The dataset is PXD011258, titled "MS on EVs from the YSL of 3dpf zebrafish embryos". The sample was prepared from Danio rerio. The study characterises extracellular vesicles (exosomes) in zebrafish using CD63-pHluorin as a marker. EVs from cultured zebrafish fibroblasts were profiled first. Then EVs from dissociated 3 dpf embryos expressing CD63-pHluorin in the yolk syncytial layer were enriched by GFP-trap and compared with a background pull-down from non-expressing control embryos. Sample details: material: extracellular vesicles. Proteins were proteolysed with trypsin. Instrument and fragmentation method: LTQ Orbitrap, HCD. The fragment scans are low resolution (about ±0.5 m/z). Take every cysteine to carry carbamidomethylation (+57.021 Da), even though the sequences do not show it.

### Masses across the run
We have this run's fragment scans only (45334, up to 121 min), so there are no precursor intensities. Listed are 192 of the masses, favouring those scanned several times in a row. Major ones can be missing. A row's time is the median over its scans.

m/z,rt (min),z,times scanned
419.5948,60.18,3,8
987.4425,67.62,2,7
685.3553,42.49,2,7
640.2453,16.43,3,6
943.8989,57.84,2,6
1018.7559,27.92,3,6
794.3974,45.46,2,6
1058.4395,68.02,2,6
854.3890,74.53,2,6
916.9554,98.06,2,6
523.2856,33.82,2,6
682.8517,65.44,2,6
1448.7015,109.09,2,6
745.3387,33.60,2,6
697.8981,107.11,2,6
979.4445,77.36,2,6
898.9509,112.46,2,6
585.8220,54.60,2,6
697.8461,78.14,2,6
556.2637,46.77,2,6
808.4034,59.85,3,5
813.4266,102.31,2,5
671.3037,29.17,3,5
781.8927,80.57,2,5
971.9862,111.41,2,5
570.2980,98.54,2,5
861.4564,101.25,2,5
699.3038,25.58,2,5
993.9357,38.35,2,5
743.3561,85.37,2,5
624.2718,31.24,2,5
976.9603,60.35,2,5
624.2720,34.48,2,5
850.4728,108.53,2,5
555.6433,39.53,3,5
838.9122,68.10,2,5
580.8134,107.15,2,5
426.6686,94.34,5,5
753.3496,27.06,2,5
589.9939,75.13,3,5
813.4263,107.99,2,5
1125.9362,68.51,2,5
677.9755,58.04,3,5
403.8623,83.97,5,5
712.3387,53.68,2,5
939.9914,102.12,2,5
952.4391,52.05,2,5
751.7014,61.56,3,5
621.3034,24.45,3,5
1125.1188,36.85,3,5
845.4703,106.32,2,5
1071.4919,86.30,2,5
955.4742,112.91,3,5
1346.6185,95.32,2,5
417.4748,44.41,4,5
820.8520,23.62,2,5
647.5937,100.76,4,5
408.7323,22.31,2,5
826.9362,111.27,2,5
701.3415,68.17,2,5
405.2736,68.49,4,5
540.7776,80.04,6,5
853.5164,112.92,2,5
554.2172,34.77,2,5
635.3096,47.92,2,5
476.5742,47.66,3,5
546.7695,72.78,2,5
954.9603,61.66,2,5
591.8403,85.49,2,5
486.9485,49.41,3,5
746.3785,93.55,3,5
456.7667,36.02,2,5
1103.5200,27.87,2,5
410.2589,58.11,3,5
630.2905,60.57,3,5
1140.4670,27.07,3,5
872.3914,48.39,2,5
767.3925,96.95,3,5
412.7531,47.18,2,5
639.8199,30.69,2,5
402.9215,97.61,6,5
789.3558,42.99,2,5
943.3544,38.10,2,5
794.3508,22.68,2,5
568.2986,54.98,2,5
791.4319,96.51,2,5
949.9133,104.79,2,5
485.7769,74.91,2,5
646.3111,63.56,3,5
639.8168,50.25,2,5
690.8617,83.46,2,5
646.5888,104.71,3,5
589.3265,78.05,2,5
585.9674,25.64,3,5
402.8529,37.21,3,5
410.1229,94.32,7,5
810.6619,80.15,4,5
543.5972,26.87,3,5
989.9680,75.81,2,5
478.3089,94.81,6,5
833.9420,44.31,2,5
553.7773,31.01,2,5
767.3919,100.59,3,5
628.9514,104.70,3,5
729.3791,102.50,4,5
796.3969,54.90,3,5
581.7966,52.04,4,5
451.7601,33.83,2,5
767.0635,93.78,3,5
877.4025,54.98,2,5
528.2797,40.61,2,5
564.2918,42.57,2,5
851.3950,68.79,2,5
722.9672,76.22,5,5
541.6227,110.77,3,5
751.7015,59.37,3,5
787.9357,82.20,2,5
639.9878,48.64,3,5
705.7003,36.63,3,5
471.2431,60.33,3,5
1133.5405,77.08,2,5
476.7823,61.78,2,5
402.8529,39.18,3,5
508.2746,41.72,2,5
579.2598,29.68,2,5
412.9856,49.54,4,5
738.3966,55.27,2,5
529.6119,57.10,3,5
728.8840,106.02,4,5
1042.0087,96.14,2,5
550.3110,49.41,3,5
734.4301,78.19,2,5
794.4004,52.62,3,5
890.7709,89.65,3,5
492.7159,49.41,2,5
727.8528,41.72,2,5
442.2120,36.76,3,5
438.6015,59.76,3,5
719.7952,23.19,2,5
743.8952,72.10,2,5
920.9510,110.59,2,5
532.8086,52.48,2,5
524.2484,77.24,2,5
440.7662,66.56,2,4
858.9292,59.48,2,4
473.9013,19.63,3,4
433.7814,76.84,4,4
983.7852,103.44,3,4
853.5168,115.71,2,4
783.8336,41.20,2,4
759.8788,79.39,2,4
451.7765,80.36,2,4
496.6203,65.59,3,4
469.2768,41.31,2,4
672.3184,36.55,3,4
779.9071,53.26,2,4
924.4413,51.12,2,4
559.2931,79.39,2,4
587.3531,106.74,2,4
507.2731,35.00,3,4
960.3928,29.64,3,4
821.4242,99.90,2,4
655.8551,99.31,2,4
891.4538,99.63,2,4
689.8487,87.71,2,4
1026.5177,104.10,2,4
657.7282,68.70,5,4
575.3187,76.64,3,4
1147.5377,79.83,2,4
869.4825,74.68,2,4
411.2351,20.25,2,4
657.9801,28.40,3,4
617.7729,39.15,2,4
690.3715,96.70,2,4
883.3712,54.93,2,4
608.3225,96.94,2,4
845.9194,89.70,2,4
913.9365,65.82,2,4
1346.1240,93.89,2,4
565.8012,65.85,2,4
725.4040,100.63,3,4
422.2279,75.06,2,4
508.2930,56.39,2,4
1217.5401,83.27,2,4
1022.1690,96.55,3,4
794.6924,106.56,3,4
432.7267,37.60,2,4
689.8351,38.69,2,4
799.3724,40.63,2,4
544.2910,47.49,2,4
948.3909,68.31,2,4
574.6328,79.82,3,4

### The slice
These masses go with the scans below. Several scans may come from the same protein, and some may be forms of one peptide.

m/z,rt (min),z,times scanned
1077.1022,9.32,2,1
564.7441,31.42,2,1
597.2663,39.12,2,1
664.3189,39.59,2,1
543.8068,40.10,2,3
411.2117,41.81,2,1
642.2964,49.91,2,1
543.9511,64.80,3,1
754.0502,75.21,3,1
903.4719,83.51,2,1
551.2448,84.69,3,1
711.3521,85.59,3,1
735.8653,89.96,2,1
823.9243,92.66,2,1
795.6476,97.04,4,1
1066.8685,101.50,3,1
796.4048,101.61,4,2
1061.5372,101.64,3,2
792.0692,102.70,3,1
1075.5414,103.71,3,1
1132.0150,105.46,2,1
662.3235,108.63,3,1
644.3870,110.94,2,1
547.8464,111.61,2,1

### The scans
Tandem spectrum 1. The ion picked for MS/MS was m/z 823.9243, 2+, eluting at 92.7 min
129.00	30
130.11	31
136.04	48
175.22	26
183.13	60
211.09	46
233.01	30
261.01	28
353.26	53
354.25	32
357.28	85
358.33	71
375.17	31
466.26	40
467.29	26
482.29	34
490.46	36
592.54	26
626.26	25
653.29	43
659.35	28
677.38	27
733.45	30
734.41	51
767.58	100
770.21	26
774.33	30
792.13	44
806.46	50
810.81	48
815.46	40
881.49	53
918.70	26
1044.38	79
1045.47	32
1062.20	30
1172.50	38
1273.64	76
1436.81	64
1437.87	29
Assignments:
y7: 677.38
y8: 734.41
y9: 881.49
y10: 1044.38
y11: 1172.50
y12: 1273.64
y13: 1436.81
y14^2: 767.58
b2: 211.09
y1-H2O: 129.00
y7-H2O: 659.35
a2: 183.13
Imm-Y: 136.04
y10 isotope: 1045.47
y13 isotope: 1437.87
Peptide call: LPYTQYFGGVSSLSK
Posterior probability: 0.99

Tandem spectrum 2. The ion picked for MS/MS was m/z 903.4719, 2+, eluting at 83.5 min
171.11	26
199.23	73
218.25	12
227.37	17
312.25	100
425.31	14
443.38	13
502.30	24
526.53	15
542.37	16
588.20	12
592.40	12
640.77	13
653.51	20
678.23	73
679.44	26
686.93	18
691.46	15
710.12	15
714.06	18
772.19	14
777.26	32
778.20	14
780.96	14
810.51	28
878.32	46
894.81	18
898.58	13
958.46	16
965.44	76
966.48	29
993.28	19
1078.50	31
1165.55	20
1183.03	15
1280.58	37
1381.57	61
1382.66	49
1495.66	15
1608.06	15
Assignments:
y2: 218.25
y6: 678.23
y7: 777.26
y8: 878.32
y9: 965.44
y10: 1078.50
y11: 1165.55
y12: 1280.58
y12^2: 640.77
y13: 1381.57
y13^2: 691.46
y15: 1608.06
b2: 199.23
b3: 312.25
b4: 425.31
b5: 526.53
a2: 171.11
parent-H2O^2: 894.81
y7 isotope: 778.20
y9 isotope: 966.48
y13 isotope: 1382.66
Peptide call: VVLITDSLSTVGNECAK
Posterior probability: 0.99

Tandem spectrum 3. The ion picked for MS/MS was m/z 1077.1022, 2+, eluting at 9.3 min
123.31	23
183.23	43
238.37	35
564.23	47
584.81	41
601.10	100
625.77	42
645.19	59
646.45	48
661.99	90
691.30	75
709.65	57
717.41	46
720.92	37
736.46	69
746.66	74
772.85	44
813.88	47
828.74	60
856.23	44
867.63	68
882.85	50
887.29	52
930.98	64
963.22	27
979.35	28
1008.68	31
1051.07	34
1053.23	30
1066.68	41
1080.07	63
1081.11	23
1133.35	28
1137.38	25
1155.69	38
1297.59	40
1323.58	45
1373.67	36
Assignments: none made
Peptide call: not identified

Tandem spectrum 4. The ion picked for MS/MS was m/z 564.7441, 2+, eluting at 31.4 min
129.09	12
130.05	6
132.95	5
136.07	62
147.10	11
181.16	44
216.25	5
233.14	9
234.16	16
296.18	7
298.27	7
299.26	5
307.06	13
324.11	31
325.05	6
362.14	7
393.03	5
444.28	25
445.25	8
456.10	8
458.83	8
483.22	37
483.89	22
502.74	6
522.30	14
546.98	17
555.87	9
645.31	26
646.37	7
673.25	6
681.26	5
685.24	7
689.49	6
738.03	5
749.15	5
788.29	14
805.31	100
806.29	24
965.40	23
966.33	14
Assignments:
y1: 147.10
y2: 234.16
y4: 444.28
y6: 645.31
y7: 805.31
y8: 965.40
y8^2: 483.22
b2: 324.11
b5: 685.24
y1-H2O: 129.09
y2-H2O: 216.25
y7-NH3: 788.29
b2-NH3: 307.06
a2: 296.18
a3: 456.10
parent-H2O^2: 555.87
y4 isotope: 445.25
y6 isotope: 646.37
y7 isotope: 806.29
y8 isotope: 966.33
Peptide call: YCCSNPLSK
Posterior probability: 0.99

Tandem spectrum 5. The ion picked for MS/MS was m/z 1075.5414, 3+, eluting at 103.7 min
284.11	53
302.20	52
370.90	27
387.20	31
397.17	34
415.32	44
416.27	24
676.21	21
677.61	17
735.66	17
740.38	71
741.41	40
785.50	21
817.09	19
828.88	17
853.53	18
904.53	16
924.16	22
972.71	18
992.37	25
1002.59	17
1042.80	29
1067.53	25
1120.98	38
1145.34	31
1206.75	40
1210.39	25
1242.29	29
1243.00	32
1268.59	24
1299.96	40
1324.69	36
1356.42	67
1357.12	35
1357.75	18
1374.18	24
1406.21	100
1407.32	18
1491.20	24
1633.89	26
Assignments:
y6: 740.38
y6^2: 370.90
y7: 853.53
y14^2: 817.09
y17^2: 992.37
y18^2: 1042.80
y20^2: 1120.98
y22^2: 1206.75
y23^2: 1242.29
y23^3: 828.88
y24^2: 1299.96
y25^2: 1356.42
y25^3: 904.53
y28^2: 1491.20
b3: 302.20
b4: 415.32
b24^2: 1243.00
b3-H2O: 284.11
a8: 785.50
y6 isotope: 741.41
Peptide call: [Acetyl]-TTGIVLDAGDGVTHNVPVYEGYALPHAIM[Oxidation]R
Posterior probability: 0.35
Next best: something else 0.65

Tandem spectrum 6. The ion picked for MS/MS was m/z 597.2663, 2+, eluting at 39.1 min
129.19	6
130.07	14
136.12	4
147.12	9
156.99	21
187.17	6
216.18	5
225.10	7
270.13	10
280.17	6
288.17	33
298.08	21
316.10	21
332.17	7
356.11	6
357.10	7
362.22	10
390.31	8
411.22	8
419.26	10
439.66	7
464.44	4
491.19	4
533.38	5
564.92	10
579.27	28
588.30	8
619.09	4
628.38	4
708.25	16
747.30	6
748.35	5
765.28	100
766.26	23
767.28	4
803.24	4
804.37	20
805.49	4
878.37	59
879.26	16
Assignments:
y1: 147.12
y3: 332.17
y4: 419.26
y5: 579.27
y6: 708.25
y7: 765.28
y8: 878.37
y8^2: 439.66
b2: 316.10
y1-NH3: 130.07
b2-H2O: 298.08
b3-H2O: 411.22
a2: 288.17
parent-H2O^2: 588.30
y7 isotope: 766.26
y8 isotope: 879.26
Peptide call: EWLGECSGQK
Posterior probability: 0.99

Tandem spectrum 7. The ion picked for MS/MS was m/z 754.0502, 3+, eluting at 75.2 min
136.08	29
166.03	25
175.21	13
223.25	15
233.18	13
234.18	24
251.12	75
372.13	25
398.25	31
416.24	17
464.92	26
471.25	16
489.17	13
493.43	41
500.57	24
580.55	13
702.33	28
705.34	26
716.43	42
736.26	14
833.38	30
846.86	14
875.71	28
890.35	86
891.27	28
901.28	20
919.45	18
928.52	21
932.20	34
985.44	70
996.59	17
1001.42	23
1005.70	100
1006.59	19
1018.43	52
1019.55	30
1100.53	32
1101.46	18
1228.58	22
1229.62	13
Assignments:
y3: 416.24
y6: 702.33
y8: 928.52
y8^2: 464.92
y9: 985.44
y9^2: 493.43
y10: 1100.53
y11: 1228.58
y15^2: 846.86
y16^2: 875.71
y17^2: 932.20
y18^2: 1005.70
y19^3: 716.43
b2: 251.12
b3: 398.25
b8: 919.45
b19^3: 705.34
y18-H2O^2: 996.59
b2-H2O: 233.18
Imm-Y: 136.08
y10 isotope: 1101.46
y11 isotope: 1229.62
Peptide call: IHFLGTSYLQDGPEGNDIRK
Posterior probability: 0.99

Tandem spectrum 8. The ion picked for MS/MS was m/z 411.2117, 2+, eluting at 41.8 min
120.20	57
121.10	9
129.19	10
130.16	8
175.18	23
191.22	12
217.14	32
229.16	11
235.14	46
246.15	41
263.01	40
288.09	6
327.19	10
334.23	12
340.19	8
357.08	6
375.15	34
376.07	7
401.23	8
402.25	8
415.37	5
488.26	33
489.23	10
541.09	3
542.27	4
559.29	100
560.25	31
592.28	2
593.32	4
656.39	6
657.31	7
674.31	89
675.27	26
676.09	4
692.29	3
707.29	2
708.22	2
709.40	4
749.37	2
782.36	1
Assignments:
y1: 175.18
y2: 246.15
y3: 375.15
y4: 488.26
y5: 559.29
y6: 674.31
b2: 263.01
b3: 334.23
y2-NH3: 229.16
y3-H2O: 357.08
y5-NH3: 542.27
y6-H2O: 656.39
y6-NH3: 657.31
a2: 235.14
parent-H2O^2: 402.25
y3 isotope: 376.07
y4 isotope: 489.23
y5 isotope: 560.25
y6 isotope: 675.27
Peptide call: FDALEAR
Posterior probability: 0.99

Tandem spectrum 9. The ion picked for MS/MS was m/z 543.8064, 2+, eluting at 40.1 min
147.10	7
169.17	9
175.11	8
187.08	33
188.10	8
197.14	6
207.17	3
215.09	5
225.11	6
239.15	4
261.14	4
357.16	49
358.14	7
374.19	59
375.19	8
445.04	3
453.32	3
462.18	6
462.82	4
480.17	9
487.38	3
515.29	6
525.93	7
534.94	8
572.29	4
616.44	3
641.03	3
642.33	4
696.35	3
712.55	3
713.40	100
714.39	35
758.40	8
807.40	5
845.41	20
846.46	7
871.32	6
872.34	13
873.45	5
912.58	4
Assignments: none made
Peptide call: none found

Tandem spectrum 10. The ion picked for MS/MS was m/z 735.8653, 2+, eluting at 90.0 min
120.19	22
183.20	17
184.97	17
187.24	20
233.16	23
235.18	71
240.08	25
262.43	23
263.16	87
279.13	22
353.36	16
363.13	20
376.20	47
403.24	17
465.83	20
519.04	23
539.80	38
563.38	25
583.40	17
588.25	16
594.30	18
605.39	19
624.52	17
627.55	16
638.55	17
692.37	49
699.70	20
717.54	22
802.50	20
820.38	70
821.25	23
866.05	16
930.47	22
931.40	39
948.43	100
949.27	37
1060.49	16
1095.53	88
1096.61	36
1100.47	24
Assignments:
y3: 363.13
y5: 563.38
y6: 692.37
y7: 820.38
y8: 948.43
y9: 1095.53
b2: 263.16
b3: 376.20
y7-H2O: 802.50
y8-H2O: 930.47
y8-H2O^2: 465.83
a2: 235.18
Imm-F: 120.19
y7 isotope: 821.25
y8 isotope: 949.27
y9 isotope: 1096.61
Peptide call: DFLFQQESLTSR
Posterior probability: 0.99

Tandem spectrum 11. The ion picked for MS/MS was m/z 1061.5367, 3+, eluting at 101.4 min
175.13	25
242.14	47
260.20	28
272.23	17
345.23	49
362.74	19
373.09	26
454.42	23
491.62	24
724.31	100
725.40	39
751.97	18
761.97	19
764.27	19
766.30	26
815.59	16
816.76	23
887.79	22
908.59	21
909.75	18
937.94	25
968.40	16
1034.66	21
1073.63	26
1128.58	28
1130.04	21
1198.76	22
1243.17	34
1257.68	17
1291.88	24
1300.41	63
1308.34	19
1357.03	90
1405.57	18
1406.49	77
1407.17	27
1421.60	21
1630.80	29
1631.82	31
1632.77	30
Assignments:
y1: 175.13
y6: 724.31
y6^2: 362.74
y8: 908.59
y10: 1128.58
y11: 1257.68
y14: 1630.80
y18^2: 1034.66
y22^2: 1198.76
y26^2: 1405.57
b3: 260.20
b4: 373.09
b3-H2O: 242.14
a4: 345.23
y6 isotope: 725.40
y14 isotope: 1631.82
Peptide call: TTGIVLDSGDGVSHNVPIYEGYALPHAIMR
Posterior probability: 0.90

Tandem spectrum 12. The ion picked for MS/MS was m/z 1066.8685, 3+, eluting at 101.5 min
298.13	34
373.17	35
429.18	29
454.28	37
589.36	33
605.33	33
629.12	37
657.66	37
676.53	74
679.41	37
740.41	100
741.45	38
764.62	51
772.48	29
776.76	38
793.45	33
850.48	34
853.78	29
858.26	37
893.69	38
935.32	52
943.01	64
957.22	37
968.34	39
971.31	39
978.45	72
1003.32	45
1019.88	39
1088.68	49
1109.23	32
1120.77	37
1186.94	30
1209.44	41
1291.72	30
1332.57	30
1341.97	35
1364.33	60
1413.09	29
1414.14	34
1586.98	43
Assignments:
y6: 740.41
y7: 853.78
y20^2: 1120.77
y25^2: 1364.33
y26^2: 1414.14
y26^3: 943.01
b4: 373.17
b16^2: 776.76
b5-H2O: 454.28
y6 isotope: 741.45
Peptide call: TTGIVLDSGDGVSHNVPIYEGYALPHAIM[Oxidation]R
Posterior probability: 0.60
Next best: something else 0.40

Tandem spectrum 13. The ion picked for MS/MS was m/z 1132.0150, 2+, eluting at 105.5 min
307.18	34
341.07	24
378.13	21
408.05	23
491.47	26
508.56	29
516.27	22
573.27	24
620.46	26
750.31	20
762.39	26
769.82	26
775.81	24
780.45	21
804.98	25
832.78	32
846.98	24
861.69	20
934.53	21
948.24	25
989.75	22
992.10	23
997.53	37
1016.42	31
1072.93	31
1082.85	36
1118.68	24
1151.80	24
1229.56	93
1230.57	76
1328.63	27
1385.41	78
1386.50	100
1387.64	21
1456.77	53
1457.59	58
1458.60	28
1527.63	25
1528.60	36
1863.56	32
Assignments:
y2: 307.18
y3: 378.13
y4: 491.47
y5: 620.46
y8: 997.53
y10: 1229.56
y11: 1328.63
y12: 1385.41
y13: 1456.77
y14: 1527.63
y20^2: 1082.85
b6: 573.27
y6-NH3: 750.31
b11-H2O: 1016.42
y10 isotope: 1230.57
y13 isotope: 1457.59
Peptide call: VSITGDYAAGVTMDDFELACK
Posterior probability: 0.99

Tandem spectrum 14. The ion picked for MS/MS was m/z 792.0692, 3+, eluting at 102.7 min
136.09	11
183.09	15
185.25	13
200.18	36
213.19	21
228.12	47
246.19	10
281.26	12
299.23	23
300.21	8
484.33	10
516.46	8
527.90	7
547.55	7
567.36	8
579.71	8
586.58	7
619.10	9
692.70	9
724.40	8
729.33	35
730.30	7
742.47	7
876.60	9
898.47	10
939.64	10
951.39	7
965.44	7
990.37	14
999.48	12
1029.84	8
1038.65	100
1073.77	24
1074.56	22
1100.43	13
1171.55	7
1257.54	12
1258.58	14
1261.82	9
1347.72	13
Assignments:
y2: 246.19
y7: 729.33
y8: 876.60
y10^2: 567.36
y11: 1261.82
y16^2: 939.64
y17^2: 990.37
y18^2: 1038.65
y18^3: 692.70
b2: 228.12
b3: 299.23
b3-H2O: 281.26
a2: 200.18
y7 isotope: 730.30
Peptide call: NLAPTWDDLSQKEFPGLTDVK
Posterior probability: 0.90

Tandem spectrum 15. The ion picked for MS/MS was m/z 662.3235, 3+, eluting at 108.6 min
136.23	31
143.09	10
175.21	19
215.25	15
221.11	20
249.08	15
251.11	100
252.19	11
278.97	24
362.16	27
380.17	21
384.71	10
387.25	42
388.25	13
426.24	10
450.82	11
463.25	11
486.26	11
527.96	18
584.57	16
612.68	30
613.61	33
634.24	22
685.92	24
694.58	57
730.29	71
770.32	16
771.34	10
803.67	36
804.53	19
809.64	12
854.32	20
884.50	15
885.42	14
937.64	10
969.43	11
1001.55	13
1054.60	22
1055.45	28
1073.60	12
Assignments:
y1: 175.21
y3: 387.25
y4: 486.26
y6: 770.32
y7: 884.50
y9: 1054.60
y9^2: 527.96
y10^2: 584.57
y11^2: 612.68
y12^2: 694.58
y13^2: 730.29
y14^2: 803.67
y15^2: 854.32
b3: 380.17
b3-H2O: 362.16
a2: 251.11
Imm-Y: 136.23
y3 isotope: 388.25
y6 isotope: 771.34
Peptide call: DYTFAYGLGLNHFVPDR
Posterior probability: 0.99

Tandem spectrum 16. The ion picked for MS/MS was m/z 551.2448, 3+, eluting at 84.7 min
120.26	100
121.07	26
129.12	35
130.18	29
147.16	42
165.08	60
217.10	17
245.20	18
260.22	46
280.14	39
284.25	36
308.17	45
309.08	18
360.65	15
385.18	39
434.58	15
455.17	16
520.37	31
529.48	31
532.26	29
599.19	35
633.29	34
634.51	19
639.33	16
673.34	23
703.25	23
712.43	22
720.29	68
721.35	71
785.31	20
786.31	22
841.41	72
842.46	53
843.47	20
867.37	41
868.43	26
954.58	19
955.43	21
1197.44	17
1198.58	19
Assignments:
y1: 147.16
y2: 284.25
y3: 385.18
y4: 532.26
y5: 633.29
y6: 720.29
y6^2: 360.65
y7: 867.37
y7^2: 434.58
y10: 1197.44
y10^2: 599.19
b2: 308.17
b3: 455.17
b6: 785.31
y1-H2O: 129.12
a2: 280.14
y7 isotope: 868.43
Peptide call: FCFSNEFSTFTHK
Posterior probability: 0.99

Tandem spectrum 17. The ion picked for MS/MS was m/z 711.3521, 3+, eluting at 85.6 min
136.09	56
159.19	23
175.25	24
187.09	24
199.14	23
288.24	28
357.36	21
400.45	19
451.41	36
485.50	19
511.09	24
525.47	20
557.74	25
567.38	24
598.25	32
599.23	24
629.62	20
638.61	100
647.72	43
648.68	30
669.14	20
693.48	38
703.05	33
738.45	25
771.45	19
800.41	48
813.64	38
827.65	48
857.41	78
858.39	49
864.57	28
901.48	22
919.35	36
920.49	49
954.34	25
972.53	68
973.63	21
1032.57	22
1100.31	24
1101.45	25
Relative to scan 7, this peptide measures about 128.09 Da lighter. Shared peaks include scan 7's b8. Moved by the same mass: that scan's y3 to 288.24 (y2 here), y8 to 800.41 (y7 here), y9 to 857.41 (y8 here), y10 to 972.53 (y9 here), y11 to 1100.31 (y10 here).
Assignments:
y1: 175.25
y2: 288.24
y6: 703.05
y7: 800.41
y8: 857.41
y9: 972.53
y10: 1100.31
b4: 511.09
b6: 669.14
b8: 919.35
b9: 1032.57
b11^2: 638.61
b7-H2O: 738.45
b8-H2O: 901.48
Imm-Y: 136.09
y8 isotope: 858.39
y9 isotope: 973.63
Peptide call: IHFLGTSYLQDGPEGNDIR
Posterior probability: 0.99

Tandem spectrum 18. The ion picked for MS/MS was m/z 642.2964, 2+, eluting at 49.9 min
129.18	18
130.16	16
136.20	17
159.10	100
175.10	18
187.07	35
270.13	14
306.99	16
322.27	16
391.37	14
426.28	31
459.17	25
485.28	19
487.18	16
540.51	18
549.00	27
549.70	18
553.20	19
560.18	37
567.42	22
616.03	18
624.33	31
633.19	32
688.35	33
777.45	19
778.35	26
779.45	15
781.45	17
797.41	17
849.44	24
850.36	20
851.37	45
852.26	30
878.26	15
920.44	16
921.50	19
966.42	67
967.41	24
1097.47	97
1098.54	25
Assignments:
y1: 175.10
y2: 322.27
y3: 459.17
y4: 560.18
y5: 688.35
y6: 851.37
y6^2: 426.28
y7: 966.42
y8: 1097.47
y8^2: 549.70
b2: 187.07
a2: 159.10
parent-H2O^2: 633.19
Imm-Y: 136.20
y6 isotope: 852.26
y7 isotope: 967.41
y8 isotope: 1098.54
Peptide call: SVMDYQTHFR
Posterior probability: 0.99

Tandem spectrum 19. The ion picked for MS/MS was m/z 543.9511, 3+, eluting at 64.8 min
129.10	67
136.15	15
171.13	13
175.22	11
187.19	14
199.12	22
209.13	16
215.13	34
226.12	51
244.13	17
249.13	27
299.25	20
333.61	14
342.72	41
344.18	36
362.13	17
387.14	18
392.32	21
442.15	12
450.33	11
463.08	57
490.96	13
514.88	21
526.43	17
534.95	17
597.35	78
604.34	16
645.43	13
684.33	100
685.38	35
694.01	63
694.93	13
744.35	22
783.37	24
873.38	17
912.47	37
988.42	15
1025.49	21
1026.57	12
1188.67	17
Assignments:
y1: 175.22
y3: 450.33
y5: 684.33
y6: 783.37
y6^2: 392.32
y7: 912.47
y8: 1025.49
y9: 1188.67
y10^2: 645.43
y11^2: 694.01
y11^3: 463.08
b2: 244.13
b3^2: 171.13
b4: 442.15
b2-H2O or y3^2: 226.12
y8^3 or y5^2: 342.72
Imm-Y: 136.15
y5 isotope: 685.38
y8 isotope: 1026.57
Peptide call: DKPTYLEVPHFQR
Posterior probability: 0.99

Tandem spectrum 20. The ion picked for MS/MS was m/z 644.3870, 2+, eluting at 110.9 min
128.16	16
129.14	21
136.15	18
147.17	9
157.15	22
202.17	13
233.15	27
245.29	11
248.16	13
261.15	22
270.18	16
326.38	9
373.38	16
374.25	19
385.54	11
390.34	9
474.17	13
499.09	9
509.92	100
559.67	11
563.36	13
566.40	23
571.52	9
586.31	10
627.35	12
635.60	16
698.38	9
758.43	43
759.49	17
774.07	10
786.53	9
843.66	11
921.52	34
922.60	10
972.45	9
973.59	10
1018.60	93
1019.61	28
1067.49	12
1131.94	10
Assignments:
y1: 147.17
y2: 248.16
y7: 758.43
y8: 921.52
y9: 1018.60
y9^2: 509.92
y10^2: 566.40
b2: 157.15
b3: 270.18
y6-H2O: 627.35
a2 or y1-H2O: 129.14
parent-H2O^2: 635.60
Imm-Y: 136.15
y7 isotope: 759.49
y8 isotope: 922.60
y9 isotope: 1019.61
Peptide call: GVLPYIGNLITK
Posterior probability: 0.99

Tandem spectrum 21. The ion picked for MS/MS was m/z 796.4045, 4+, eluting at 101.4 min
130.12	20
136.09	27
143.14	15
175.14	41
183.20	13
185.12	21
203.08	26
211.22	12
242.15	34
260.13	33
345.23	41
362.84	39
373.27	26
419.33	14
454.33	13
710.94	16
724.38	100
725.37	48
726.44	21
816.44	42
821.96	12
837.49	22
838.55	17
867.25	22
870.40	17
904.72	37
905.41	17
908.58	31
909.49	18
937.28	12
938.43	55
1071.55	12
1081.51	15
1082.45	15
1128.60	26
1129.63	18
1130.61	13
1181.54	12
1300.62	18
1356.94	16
Same neutral mass as scan 11, in a different charge state and at about the same time. The peaks in common include scan 11's b3, b4, y1, y6, y6^2, y8 and y10.
Assignments:
y1: 175.14
y3: 419.33
y6: 724.38
y6^2: 362.84
y7: 837.49
y8: 908.58
y9: 1071.55
y10: 1128.60
y12^2: 710.94
y25^3: 904.72
b2: 203.08
b3: 260.13
b4: 373.27
b2-H2O: 185.12
b3-H2O: 242.15
b5-H2O: 454.33
a4: 345.23
Imm-Y: 136.09
y6 isotope: 725.37
y8 isotope: 909.49
y10 isotope: 1129.63
Peptide call: TTGIVLDSGDGVSHNVPIYEGYALPHAIMR
Posterior probability: 0.90

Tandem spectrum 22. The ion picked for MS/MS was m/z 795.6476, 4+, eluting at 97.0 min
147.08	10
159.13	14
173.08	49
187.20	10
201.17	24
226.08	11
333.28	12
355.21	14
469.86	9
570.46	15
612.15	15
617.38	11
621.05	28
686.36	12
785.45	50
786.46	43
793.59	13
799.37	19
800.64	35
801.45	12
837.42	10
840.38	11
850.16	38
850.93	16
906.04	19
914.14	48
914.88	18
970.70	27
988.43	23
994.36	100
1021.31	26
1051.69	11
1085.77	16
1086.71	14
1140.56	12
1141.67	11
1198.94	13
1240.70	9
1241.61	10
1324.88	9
Assignments:
y1: 147.08
y2: 333.28
y12^2: 800.64
y13^2: 850.16
y14^2: 914.14
y16^2: 1021.31
y17^2: 1085.77
y19^3: 799.37
b2: 201.17
b6: 686.36
b7: 785.45
b10^2: 570.46
y18-H2O^2: 1140.56
a2: 173.08
b11^2 or y9^2: 621.05
y15^2 or b17^2: 970.70
y9 or b11: 1240.70
Imm-W: 159.13
Peptide call: TVVDRDVPQETLQVDEDERPELPWWK
Posterior probability: 0.90

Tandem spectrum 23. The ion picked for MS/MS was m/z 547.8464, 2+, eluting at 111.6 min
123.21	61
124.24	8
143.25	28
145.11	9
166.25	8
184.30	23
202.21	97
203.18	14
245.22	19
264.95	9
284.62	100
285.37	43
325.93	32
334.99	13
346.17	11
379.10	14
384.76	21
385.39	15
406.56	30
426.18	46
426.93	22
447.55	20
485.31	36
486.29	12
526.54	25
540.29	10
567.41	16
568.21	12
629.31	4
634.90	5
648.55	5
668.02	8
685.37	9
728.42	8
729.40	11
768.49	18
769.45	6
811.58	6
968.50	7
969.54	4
Assignments: none made
Peptide call: no confident match

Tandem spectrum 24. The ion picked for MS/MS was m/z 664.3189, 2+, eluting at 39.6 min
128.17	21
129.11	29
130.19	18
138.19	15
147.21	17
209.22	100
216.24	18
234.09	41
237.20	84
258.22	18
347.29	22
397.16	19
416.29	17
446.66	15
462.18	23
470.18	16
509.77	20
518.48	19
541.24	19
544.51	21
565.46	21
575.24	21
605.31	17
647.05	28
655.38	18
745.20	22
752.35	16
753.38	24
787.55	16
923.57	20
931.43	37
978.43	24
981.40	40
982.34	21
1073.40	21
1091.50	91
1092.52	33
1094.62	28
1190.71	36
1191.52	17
Assignments:
y1: 147.21
y2: 234.09
y3: 347.29
y4: 462.18
y5: 575.24
y7: 787.55
y9: 931.43
y10: 1091.50
y11: 1190.71
b2: 237.20
b3: 397.16
b5: 541.24
b7: 753.38
b9: 981.40
b10: 1094.62
y1-H2O: 129.11
y2-H2O: 216.24
y10-H2O: 1073.40
a2: 209.22
parent-H2O^2: 655.38
b9 isotope: 982.34
y10 isotope: 1092.52
y11 isotope: 1191.52
Peptide call: HVCGSPDIDLSK
Posterior probability: 0.99

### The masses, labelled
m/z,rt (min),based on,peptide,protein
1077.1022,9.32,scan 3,unknown,-
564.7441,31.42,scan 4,YCCSNPLSK,shisa10.1
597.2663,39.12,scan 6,EWLGECSGQK,atp1b1a
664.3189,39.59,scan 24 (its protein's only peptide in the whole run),HVCGSPDIDLSK,adpgk2 (rests on one peptide)
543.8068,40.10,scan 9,unknown,-
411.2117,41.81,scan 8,FDALEAR,colec12
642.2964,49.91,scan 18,SVMDYQTHFR,tmed7
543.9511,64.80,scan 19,DKPTYLEVPHFQR,ampd1
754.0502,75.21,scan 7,IHFLGTSYLQDGPEGNDIRK,ampd1
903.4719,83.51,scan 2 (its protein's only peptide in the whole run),VVLITDSLSTVGNECAK,dhrs7cb (rests on one peptide)
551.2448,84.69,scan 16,FCFSNEFSTFTHK,tmed7
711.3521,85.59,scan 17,IHFLGTSYLQDGPEGNDIR,ampd1
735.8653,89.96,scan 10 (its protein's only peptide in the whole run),DFLFQQESLTSR,sgpl1 (rests on one peptide)
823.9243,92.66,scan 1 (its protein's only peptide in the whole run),LPYTQYFGGVSSLSK,b4galt1l (rests on one peptide)
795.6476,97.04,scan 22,TVVDRDVPQETLQVDEDERPELPWWK,ipo7
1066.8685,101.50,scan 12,TTGIVLDSGDGVSHNVPIYEGYALPHAIM[Oxidation]R (uncertain),"a variant or close relative of actba, if the peptide is right"
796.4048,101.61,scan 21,TTGIVLDSGDGVSHNVPIYEGYALPHAIMR,a variant or close relative of actba
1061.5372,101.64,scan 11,TTGIVLDSGDGVSHNVPIYEGYALPHAIMR,a variant or close relative of actba
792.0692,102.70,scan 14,NLAPTWDDLSQKEFPGLTDVK,txndc5
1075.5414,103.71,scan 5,[Acetyl]-TTGIVLDAGDGVTHNVPVYEGYALPHAIM[Oxidation]R (only a guess),"a variant or close relative of actba, if the peptide is right"
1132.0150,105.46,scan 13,VSITGDYAAGVTMDDFELACK,ampd1
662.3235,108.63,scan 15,DYTFAYGLGLNHFVPDR,rpe65b (or a close relative)
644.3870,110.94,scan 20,GVLPYIGNLITK,ubr4
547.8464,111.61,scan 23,unknown,-

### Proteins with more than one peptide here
- Scans 7, 13, 17 and 19: 4 peptides of AMP deaminase (ampd1, Q6P3G5). These scans cover residues 76-109 and 669-688 of its 717 residues.
- Scans 16 and 18: 2 peptides of Transmembrane emp24 domain-containing protein 7 (tmed7, F1RAM9). These scans cover residues 100-112 and 152-161 of its 216 residues.